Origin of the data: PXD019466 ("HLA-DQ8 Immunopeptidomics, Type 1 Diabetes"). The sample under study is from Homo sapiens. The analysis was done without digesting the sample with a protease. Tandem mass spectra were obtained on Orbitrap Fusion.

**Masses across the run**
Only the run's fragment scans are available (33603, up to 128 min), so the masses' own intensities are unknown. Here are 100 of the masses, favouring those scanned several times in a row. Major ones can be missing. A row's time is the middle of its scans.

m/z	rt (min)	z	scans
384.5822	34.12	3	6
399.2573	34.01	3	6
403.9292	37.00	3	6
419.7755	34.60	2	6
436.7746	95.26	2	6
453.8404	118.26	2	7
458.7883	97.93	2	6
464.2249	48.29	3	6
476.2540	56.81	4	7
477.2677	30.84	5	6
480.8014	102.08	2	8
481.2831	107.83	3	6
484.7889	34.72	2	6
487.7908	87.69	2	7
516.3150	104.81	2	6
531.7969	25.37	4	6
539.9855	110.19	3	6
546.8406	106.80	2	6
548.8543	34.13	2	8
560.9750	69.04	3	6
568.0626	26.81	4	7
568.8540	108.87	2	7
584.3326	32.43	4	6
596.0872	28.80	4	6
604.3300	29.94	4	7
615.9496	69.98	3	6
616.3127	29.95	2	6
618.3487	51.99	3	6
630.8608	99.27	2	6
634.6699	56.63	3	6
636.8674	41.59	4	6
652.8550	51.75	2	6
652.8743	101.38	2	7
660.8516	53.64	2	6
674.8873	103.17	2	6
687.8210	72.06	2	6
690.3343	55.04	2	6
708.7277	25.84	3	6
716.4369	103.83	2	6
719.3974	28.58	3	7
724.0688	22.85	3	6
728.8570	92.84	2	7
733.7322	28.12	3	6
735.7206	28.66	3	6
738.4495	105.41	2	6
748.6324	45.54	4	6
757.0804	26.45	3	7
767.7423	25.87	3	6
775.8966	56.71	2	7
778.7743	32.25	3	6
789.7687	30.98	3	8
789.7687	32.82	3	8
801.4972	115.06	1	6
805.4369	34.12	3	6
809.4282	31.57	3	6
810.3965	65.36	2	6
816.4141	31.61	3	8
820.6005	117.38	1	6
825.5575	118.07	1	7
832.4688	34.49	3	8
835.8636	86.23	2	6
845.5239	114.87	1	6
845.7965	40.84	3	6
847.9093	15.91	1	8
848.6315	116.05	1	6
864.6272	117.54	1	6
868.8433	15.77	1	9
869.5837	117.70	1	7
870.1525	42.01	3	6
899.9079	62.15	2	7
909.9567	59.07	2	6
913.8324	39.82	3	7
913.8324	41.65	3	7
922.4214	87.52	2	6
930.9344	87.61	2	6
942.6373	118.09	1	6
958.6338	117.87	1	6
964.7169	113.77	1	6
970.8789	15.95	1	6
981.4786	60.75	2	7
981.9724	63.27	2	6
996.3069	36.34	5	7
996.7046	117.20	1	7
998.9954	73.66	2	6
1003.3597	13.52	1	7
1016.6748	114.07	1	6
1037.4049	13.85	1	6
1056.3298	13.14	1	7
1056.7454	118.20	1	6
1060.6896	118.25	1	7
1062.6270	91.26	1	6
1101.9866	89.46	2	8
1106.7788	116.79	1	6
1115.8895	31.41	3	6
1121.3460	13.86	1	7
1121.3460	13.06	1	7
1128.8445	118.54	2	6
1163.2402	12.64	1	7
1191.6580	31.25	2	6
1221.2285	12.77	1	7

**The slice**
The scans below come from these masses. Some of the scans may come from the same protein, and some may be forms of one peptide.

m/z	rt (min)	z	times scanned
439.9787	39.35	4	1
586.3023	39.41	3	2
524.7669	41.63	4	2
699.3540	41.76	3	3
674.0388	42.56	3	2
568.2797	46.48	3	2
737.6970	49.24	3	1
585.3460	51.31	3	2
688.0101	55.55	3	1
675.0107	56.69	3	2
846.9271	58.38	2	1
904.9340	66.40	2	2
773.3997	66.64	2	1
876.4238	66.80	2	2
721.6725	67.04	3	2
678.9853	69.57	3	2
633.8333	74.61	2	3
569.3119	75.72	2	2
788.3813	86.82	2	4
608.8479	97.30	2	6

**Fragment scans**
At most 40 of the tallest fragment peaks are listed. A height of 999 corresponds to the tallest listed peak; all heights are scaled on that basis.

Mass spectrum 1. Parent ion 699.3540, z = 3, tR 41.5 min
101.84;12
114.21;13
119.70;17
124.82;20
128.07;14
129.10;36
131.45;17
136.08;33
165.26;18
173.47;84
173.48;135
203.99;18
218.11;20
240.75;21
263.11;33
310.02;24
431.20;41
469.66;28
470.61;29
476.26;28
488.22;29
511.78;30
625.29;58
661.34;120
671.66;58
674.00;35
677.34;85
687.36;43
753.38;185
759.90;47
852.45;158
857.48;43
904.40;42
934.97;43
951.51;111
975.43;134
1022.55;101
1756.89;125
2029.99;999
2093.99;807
Labelled peaks: 753.38 [y6]; 852.45 [y7]; 975.43 [b8]; 1756.89 [y15]; 661.34 [y17+++]; 951.51 [y8]; 1022.55 [y9]; 625.29 [y5]; 759.90 [y13++]; 904.40 [b7]; 263.11 [y2-H2O]; 136.08 [Y immonium]; 511.78 [y9++]; 488.22 [b8++]; 476.26 [y8++]
Candidates, best first:
1. NPQTHYYAVAVVKKDTDF (confidence 0.99)

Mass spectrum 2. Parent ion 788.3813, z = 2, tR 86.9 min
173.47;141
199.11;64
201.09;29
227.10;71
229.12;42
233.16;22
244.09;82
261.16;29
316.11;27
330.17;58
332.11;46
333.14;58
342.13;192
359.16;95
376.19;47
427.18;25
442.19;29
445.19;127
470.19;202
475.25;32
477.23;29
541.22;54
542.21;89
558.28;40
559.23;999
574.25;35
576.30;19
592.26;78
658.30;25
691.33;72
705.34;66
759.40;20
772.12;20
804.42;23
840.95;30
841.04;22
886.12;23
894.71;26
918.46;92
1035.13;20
Labelled peaks: 559.23 [y5]; 470.19 [PEDQ internal]; 342.13 [PED internal]; 445.19 [b4]; 918.46 [b9]; 542.21 [y5-NH3]; 244.09 [DQ internal]; 227.10 [PE internal]; 705.34 [b6]; 199.11 [PE-CO internal]; 333.14 [y3]; 330.17 [b3]; 541.22 [y5-H2O]; 376.19 [DLF internal]; 332.11 [DTD internal]; 229.12 [b2]; 558.28 [b5]; 475.25 [DLFV internal]; 477.23 [TDLF internal]; 261.16 [LF internal]; 201.09 [y2-NH3]; 316.11 [y3-NH3]; 427.18 [b4-H2O]; 658.30 [y6]; 804.42 [b7]; 233.16 [LF-CO internal]
Candidates, best first:
1. LDTDLFVGGVPEDQA (confidence 0.99)

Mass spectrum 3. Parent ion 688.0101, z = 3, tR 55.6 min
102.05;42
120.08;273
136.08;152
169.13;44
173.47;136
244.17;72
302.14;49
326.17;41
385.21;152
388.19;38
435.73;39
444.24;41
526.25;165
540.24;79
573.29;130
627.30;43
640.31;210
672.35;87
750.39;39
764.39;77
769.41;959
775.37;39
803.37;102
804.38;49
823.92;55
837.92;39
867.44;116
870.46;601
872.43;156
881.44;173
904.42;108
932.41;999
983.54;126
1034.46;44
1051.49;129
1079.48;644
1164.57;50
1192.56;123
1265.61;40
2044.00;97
Labelled peaks: 932.41 [b8]; 769.41 [y7]; 1079.48 [b9]; 870.46 [y8]; 120.08 [F immonium]; 640.31 [b6]; 526.25 [PVEEA internal]; 136.08 [Y immonium]; 385.21 [y7++]; 573.29 [y5]; 1051.49 [a9]; 983.54 [y9]; 1192.56 [b10]; 904.42 [a8]; 803.37 [b7]; 672.35 [y6]; 540.24 [b9++]; 244.17 [y2]; 1164.57 [a10]; 102.05 [E immonium]; 326.17 [PVE internal]; 444.24 [y4]; 775.37 [a7]; 435.73 [y8++]
Candidates, best first:
1. GPRAEEYEFLTPVEEAPK (confidence 0.99)

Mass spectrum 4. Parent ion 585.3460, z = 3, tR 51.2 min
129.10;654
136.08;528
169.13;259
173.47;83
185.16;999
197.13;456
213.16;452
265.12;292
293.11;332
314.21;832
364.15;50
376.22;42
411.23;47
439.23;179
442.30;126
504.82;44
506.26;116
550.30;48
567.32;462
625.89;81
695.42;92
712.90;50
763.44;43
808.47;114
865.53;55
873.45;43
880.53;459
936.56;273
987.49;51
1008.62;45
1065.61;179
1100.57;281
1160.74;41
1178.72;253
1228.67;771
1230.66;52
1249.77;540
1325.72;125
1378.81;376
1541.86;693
Labelled peaks: 185.16 [a2]; 314.21 [y3]; 1541.86 [y14]; 1249.77 [y12]; 136.08 [Y immonium]; 567.32 [PNNLK internal]; 880.53 [y8]; 197.13 [PV internal]; 213.16 [b2]; 1378.81 [y13]; 293.11 [YE internal]; 265.12 [YE-CO internal]; 169.13 [PV-CO internal]; 1178.72 [y11]; 439.23 [PNNL internal]; 442.30 [y4]; 364.15 [YEA internal]; 1008.62 [y9]; 504.82 [y9++]; 376.22 [b3]
Candidates, best first:
1. LVYEAGLKPNNLKPVV (confidence 0.99)

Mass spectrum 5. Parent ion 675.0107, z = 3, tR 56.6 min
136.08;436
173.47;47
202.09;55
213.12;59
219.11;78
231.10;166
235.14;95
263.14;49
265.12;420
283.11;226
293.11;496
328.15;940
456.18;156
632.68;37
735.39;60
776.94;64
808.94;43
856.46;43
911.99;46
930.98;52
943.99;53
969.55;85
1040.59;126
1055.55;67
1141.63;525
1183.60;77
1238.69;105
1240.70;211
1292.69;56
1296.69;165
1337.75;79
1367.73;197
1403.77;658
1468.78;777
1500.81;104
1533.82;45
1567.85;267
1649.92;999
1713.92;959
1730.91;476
Labelled peaks: 328.15 [y3]; 1468.78 [y13]; 293.11 [b2]; 1730.91 [y15]; 136.08 [Y immonium]; 265.12 [a2]; 1567.85 [y14]; 1367.73 [y12]; 231.10 [y2]; 1296.69 [y11]; 456.18 [b3]; 1183.60 [y10]; 1055.55 [y9]; 263.14 [y5-H2O++]
Candidates, best first:
1. YEYVTALQNLRESKPPD (confidence 0.99)

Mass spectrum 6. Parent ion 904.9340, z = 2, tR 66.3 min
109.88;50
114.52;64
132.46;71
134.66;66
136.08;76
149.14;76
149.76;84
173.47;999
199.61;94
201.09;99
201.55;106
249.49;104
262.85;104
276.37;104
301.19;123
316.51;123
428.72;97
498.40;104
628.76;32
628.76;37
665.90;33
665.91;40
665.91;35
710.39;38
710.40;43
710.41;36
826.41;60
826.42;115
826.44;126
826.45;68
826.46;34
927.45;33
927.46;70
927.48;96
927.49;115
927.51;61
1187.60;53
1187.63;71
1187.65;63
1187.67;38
Labelled peaks: 301.19 [y3]; 826.42 [y8]; 201.09 [b2]; 927.48 [y9]; 136.08 [Y immonium]; 1187.63 [y11]
Candidates, best first:
1. AEEYEFLTPVEEAPKG (confidence 0.90)

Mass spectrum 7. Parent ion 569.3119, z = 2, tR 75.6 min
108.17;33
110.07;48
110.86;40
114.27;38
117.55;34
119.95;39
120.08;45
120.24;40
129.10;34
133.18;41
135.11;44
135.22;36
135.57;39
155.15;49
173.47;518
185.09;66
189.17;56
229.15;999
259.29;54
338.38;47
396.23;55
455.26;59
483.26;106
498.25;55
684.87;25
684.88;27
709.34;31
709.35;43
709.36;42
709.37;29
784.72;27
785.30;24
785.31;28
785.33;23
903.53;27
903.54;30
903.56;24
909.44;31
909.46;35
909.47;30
Labelled peaks: 229.15 [y2]; 483.26 [b6]; 185.09 [b2]; 455.26 [a6]; 396.23 [PGGLA internal]; 709.35 [b8]; 909.47 [b10]
Candidates, best first:
1. SPGGLAPEISPL (confidence 0.90)

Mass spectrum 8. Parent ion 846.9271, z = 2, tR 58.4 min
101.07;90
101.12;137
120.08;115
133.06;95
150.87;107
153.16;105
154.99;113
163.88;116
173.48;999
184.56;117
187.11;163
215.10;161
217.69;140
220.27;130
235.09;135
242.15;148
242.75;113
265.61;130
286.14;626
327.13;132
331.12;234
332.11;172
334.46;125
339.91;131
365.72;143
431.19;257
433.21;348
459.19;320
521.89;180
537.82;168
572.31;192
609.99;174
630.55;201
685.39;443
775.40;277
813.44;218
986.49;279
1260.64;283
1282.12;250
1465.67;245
Labelled peaks: 286.14 [b3]; 433.21 [b4]; 459.19 [y4-H2O]; 1260.64 [y11]; 986.49 [b9-H2O]; 775.40 [b7]; 331.12 [y3-H2O]; 332.11 [y3-NH3]; 187.11 [a2]; 215.10 [b2]; 235.09 [y2]; 120.08 [F immonium]; 101.07 [Q immonium]
Candidates, best first:
1. DVAFVKDQTVIQNTD (confidence 0.90)

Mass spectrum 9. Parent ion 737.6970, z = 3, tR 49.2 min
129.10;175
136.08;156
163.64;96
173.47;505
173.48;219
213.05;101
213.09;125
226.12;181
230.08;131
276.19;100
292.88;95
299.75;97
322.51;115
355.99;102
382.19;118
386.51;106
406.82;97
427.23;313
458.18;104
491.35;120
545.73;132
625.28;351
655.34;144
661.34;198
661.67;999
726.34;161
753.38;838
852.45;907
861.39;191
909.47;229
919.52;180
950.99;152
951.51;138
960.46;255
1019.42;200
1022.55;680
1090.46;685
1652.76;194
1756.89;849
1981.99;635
Against scan 1, this peptide measures about 115.03 Da heavier. The peaks in common include that scan's y5, y6, y7, y8, y9, y15 and y17+++. Shifted by that mass, divided by the ion's charge: that scan's b7 to 1019.42 (b8 here), b8 to 1090.46 (b9 here), b8++ to 545.73 (b9++ here).
Labelled peaks: 852.45 [y7]; 1756.89 [y15]; 753.38 [y6]; 1090.46 [b9]; 1022.55 [y9]; 1981.99 [y17]; 625.28 [y5]; 1019.42 [b8]; 661.34 [y17+++]; 226.12 [PQ internal]; 136.08 [Y immonium]; 951.51 [y8]; 545.73 [b9++]; 230.08 [b2]; 213.05 [b2-NH3]
Candidates, best first:
1. DNPQTHYYAVAVVKKDTDF (confidence 0.99)

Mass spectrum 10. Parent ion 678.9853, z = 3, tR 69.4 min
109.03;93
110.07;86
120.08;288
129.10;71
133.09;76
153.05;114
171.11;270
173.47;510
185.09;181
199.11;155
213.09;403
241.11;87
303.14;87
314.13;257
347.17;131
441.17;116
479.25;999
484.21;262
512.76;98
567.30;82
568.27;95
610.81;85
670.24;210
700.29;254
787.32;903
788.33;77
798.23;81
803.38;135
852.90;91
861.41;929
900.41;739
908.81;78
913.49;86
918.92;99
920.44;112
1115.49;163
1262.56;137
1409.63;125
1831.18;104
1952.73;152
Labelled peaks: 861.41 [y16++]; 787.32 [y8]; 900.41 [y9]; 213.09 [PD internal]; 120.08 [F immonium]; 171.11 [a2]; 484.21 [y5]; 314.13 [b3]; 700.29 [y7]; 185.09 [PS internal]; 1115.49 [y11]; 199.11 [b2]; 1262.56 [y12]; 1409.63 [y13]; 441.17 [SSEH internal]; 920.44 [b8]; 918.92 [y17++]; 568.27 [b10++]; 852.90 [y16-NH3++]; 110.07 [H immonium]
Candidates, best first:
1. TPDPSKFFSQLSSEHGGDV (confidence 0.99)

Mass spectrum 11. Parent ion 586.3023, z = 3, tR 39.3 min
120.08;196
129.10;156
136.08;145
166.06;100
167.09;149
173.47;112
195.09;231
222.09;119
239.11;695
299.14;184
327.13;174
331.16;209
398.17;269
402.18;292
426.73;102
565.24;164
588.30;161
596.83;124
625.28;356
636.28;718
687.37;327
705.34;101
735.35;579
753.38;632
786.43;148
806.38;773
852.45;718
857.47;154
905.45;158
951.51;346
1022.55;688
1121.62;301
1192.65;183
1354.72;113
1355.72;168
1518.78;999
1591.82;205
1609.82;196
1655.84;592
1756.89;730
Compared with scan 1, the neutral mass is about 339.16 Da lighter. Recurring here: scan 1's y5, y6, y7, y8 and y9. Moved by the same mass: scan 1's b7 to 565.24 (b4 here), b8 to 636.28 (b5 here).
Labelled peaks: 1518.78 [y13]; 806.38 [b7]; 1756.89 [parent]; 636.28 [b5]; 852.45 [y7]; 239.11 [b2]; 1022.55 [y9]; 753.38 [y6]; 1655.84 [y14]; 735.35 [b6]; 625.28 [y5]; 951.51 [y8]; 1121.62 [y10]; 402.18 [b3]; 398.17 [YYA internal]; 1591.82 [b14]; 120.08 [F immonium]; 299.14 [YY-CO internal]; 1192.65 [y11]; 327.13 [YY internal]; 1355.72 [y12]; 565.24 [b4]; 905.45 [b8]; 136.08 [Y immonium]; 596.83 [y11++]; 426.73 [y7++]
Candidates, best first:
1. THYYAVAVVKKDTDF (confidence 0.99)

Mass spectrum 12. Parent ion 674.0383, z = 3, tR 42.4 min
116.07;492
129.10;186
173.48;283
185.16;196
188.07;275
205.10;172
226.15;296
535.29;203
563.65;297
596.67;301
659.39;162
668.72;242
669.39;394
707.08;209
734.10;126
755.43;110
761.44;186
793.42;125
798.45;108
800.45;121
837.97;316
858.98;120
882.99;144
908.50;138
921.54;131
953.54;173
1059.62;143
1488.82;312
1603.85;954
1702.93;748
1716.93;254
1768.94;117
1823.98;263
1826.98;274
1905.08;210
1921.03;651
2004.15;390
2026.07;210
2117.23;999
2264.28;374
Labelled peaks: 1603.85 [b16]; 1702.93 [b17]; 1921.03 [y18]; 1488.82 [b15]; 1823.98 [y17]; 761.44 [b8]; 205.10 [y1]; 908.50 [b18++]; 793.42 [b16-H2O++]; 800.45 [y15++]
Candidates, best first:
1. VPSHAVVARTVGGKEDVIW (confidence 0.90)

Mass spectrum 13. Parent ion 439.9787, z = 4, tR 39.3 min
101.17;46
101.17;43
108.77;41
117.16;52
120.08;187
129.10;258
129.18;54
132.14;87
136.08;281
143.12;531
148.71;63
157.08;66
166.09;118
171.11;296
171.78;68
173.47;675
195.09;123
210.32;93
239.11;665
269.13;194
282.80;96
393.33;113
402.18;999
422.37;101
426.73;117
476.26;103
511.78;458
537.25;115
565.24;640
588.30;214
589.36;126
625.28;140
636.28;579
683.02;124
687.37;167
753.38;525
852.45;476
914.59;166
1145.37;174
The same neutral mass as scan 11, in a different charge state and at about the same time. Shared peaks include scan 11's b2, b3, b4, b5, y5, y6, y7 and y7++.
Labelled peaks: 402.18 [b3]; 239.11 [b2]; 565.24 [b4]; 636.28 [b5]; 143.12 [AV-CO internal]; 753.38 [y6]; 852.45 [y7]; 511.78 [y9++]; 171.11 [AV internal]; 136.08 [Y immonium]; 120.08 [F immonium]; 625.28 [y5]; 166.09 [y1]; 426.73 [y7++]; 537.25 [a4]; 476.26 [y8++]
Candidates, best first:
1. THYYAVAVVKKDTDF (confidence 0.99)

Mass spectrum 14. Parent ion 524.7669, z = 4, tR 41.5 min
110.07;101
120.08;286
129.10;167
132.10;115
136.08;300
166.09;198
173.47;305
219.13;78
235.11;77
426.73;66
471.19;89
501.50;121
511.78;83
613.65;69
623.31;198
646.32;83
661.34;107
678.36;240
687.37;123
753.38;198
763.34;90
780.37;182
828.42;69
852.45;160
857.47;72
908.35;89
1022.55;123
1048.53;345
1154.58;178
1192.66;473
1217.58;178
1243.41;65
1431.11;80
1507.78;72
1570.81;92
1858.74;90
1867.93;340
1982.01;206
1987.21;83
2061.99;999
The same neutral mass as scan 1, in a different charge state and at about the same time. Shared peaks include scan 1's y6, y7, y9, y9++ and y17+++.
Labelled peaks: 1192.66 [y11]; 1867.93 [y16-NH3]; 136.08 [Y immonium]; 120.08 [F immonium]; 678.36 [y12++]; 1982.01 [y17]; 166.09 [y1]; 753.38 [y6]; 852.45 [y7]; 1022.55 [y9]; 661.34 [y17+++]; 110.07 [H immonium]; 511.78 [y9++]; 235.11 [YA internal]; 828.42 [y14++]; 426.73 [y7++]
Candidates, best first:
1. NPQTHYYAVAVVKKDTDF (confidence 0.90)

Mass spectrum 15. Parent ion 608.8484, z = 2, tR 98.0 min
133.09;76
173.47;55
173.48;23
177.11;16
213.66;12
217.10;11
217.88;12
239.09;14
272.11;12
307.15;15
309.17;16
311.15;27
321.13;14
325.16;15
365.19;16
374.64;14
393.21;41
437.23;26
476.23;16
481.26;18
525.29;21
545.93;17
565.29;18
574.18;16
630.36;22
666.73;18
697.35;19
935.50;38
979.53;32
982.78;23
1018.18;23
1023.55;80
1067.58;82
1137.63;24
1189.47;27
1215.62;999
Labelled peaks: none made
Candidates, best first: no reliable match

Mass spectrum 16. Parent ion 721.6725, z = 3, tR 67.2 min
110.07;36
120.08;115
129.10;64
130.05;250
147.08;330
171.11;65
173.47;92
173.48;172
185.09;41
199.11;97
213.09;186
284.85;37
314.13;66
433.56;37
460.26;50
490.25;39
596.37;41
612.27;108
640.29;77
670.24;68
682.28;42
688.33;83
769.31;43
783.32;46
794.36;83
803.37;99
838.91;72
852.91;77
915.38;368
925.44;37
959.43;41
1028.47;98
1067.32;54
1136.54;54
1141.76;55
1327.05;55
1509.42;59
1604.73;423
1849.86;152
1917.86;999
Compared with scan 10, the neutral mass is about 128.06 Da heavier. The peaks in common include scan 10's b2 and b3. Moved by the same mass, divided by the ion's charge: scan 10's y5 to 612.27 (y6 here), y8 to 915.38 (y9 here), y9 to 1028.47 (y10 here), y16++ to 925.44 (y17++ here).
Labelled peaks: 1917.86 [b18]; 915.38 [y9]; 147.08 [y1]; 130.05 [y1-NH3]; 213.09 [PD internal]; 1849.86 [y17]; 120.08 [F immonium]; 612.27 [y6]; 1028.47 [y10]; 199.11 [b2]; 314.13 [b3]; 171.11 [a2]; 185.09 [PS internal]; 959.43 [b18++]; 925.44 [y17++]; 110.07 [H immonium]
Candidates, best first:
1. TPDPSKFFSQLSSEHGGDVQ (confidence 0.90)

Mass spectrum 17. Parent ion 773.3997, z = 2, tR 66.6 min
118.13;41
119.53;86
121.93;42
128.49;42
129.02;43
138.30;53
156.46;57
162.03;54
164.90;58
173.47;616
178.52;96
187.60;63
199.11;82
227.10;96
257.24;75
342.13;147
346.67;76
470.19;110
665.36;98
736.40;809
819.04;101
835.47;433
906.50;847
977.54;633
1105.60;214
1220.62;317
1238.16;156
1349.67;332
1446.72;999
Labelled peaks: 1446.72 [y13]; 906.50 [y8]; 736.40 [y6]; 977.54 [y9]; 835.47 [y7]; 1349.67 [y12]; 1220.62 [y11]; 1105.60 [y10]; 342.13 [PED internal]; 470.19 [PEDQ internal]; 665.36 [y5]; 227.10 [PE internal]; 199.11 [PE-CO internal]
Candidates, best first:
1. VPEDQAAVALERTF (confidence 0.99)

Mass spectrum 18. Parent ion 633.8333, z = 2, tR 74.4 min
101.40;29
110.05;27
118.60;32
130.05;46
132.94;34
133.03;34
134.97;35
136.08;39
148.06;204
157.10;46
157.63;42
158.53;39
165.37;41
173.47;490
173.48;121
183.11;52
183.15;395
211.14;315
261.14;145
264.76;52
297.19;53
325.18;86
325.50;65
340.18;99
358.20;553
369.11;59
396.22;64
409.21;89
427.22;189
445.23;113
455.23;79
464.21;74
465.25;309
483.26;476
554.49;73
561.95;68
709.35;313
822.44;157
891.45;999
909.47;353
Compared with scan 7, the neutral mass is about 129.04 Da heavier. Shared peaks include that scan's b6, b8 and b10. Moved by the same mass: that scan's y2 to 358.20 (y3 here).
Labelled peaks: 891.45 [b10-H2O]; 358.20 [y3]; 483.26 [b6]; 183.15 [PL-CO internal]; 909.47 [b10]; 211.14 [PL internal]; 709.35 [b8]; 465.25 [b6-H2O]; 148.06 [y1]; 427.22 [y4-H2O]; 822.44 [b9]; 261.14 [y2]; 445.23 [y4]; 340.18 [y3-H2O]; 325.18 [PGGL internal]; 396.22 [PGGLA internal]; 130.05 [y1-H2O]; 157.10 [a2]
Candidates, best first:
1. SPGGLAPEISPLE (confidence 0.99)

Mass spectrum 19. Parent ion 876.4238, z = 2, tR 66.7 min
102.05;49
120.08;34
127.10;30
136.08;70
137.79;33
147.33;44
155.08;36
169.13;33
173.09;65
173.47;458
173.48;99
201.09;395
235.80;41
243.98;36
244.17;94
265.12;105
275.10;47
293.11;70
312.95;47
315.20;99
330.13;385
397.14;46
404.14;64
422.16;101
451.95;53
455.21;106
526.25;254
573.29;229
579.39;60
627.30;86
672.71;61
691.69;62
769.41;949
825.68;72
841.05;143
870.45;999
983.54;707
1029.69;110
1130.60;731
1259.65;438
Relative to scan 6, this peptide measures about 57.02 Da lighter. The peaks in common include that scan's b2. Moved by the same mass: scan 6's y3 to 244.17 (y2 here), y8 to 769.41 (y7 here), y9 to 870.45 (y8 here), y11 to 1130.60 (y10 here).
Labelled peaks: 870.45 [y8]; 769.41 [y7]; 1130.60 [y10]; 983.54 [y9]; 1259.65 [y11]; 201.09 [b2]; 330.13 [b3]; 526.25 [PVEEA internal]; 573.29 [y5]; 455.21 [PVEE internal]; 265.12 [EY-CO internal]; 422.16 [EEY internal]; 315.20 [y3]; 244.17 [y2]; 293.11 [EY internal]; 136.08 [Y immonium]; 173.09 [a2]; 404.14 [EEY-H2O internal]; 102.05 [E immonium]; 275.10 [EY-H2O internal]; 120.08 [F immonium]
Candidates, best first:
1. AEEYEFLTPVEEAPK (confidence 0.99)

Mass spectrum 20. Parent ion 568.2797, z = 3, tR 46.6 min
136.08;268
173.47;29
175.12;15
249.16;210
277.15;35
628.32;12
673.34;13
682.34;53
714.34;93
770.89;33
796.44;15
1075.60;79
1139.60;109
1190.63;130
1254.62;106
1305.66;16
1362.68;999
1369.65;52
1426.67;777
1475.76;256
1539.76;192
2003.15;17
Labelled peaks: 1362.68 [y12-CH4SO]; 1426.67 [y12]; 136.08 [Y immonium]; 1475.76 [y13-CH4SO]; 249.16 [a2]; 1539.76 [y13]; 1190.63 [y10-CH4SO]; 1139.60 [y9]; 1254.62 [y10]; 1075.60 [y9-CH4SO]; 1369.65 [y11]; 277.15 [b2]; 175.12 [y1]
Candidates, best first:
1. YLGDDYVRAM[Oxidation]TNLR (confidence 0.90)

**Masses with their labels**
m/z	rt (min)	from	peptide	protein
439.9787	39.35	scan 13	THYYAVAVVKKDTDF	TF of Bos taurus, a contaminant
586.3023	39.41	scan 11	THYYAVAVVKKDTDF	TF of Bos taurus, a contaminant
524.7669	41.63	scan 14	NPQTHYYAVAVVKKDTDF	TF of Bos taurus, a contaminant
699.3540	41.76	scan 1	NPQTHYYAVAVVKKDTDF	TF of Bos taurus, a contaminant
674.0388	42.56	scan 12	VPSHAVVARTVGGKEDVIW	TF of Bos taurus, a contaminant
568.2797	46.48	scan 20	YLGDDYVRAM[Oxidation]TNLR	TF of Bos taurus, a contaminant
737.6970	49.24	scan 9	DNPQTHYYAVAVVKKDTDF	TF of Bos taurus, a contaminant
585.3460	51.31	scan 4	LVYEAGLKPNNLKPVV	TF of Bos taurus, a contaminant
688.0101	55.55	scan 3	GPRAEEYEFLTPVEEAPK	ARHGDIA
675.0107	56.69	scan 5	YEYVTALQNLRESKPPD	TF of Bos taurus, a contaminant
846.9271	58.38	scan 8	DVAFVKDQTVIQNTD	TF of Bos taurus, a contaminant
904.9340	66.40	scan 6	AEEYEFLTPVEEAPKG	ARHGDIA
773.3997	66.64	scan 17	VPEDQAAVALERTF	AGRN
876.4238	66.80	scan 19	AEEYEFLTPVEEAPK	ARHGDIA
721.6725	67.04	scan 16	TPDPSKFFSQLSSEHGGDVQ	IL2RB
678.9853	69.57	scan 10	TPDPSKFFSQLSSEHGGDV	IL2RB
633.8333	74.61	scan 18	SPGGLAPEISPLE	IL2RB
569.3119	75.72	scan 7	SPGGLAPEISPL	IL2RB
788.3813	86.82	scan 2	LDTDLFVGGVPEDQA	AGRN
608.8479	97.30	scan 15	likely an ethoxylated polymer, one of a series 44.026 Da apart in neutral mass	-

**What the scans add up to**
- Scans 1, 4, 5, 8, 9, 11, 12, 13, 14 and 20: 8 peptides of Serotransferrin (TF, Q29443, Bos taurus), a common contaminant. These scans cover residues 84-99, 107-125, 269-287, 340-356, 555-569 and 675-688 of its 704 residues.
- Scans 2 and 17: 2 peptides of Agrin (AGRN, O00468). These scans cover residues 1489-1511 of its 2068 residues.
- Scans 3, 6 and 19: 3 peptides of Rho GDP-dissociation inhibitor 1 (ARHGDIA, P52565). These scans cover residues 150-168 of its 204 residues.
- Scans 7, 10, 16 and 18: 4 peptides of Interleukin-2 receptor subunit beta (IL2RB, P14784). These scans cover residues 282-301 and 314-326 of its 551 residues.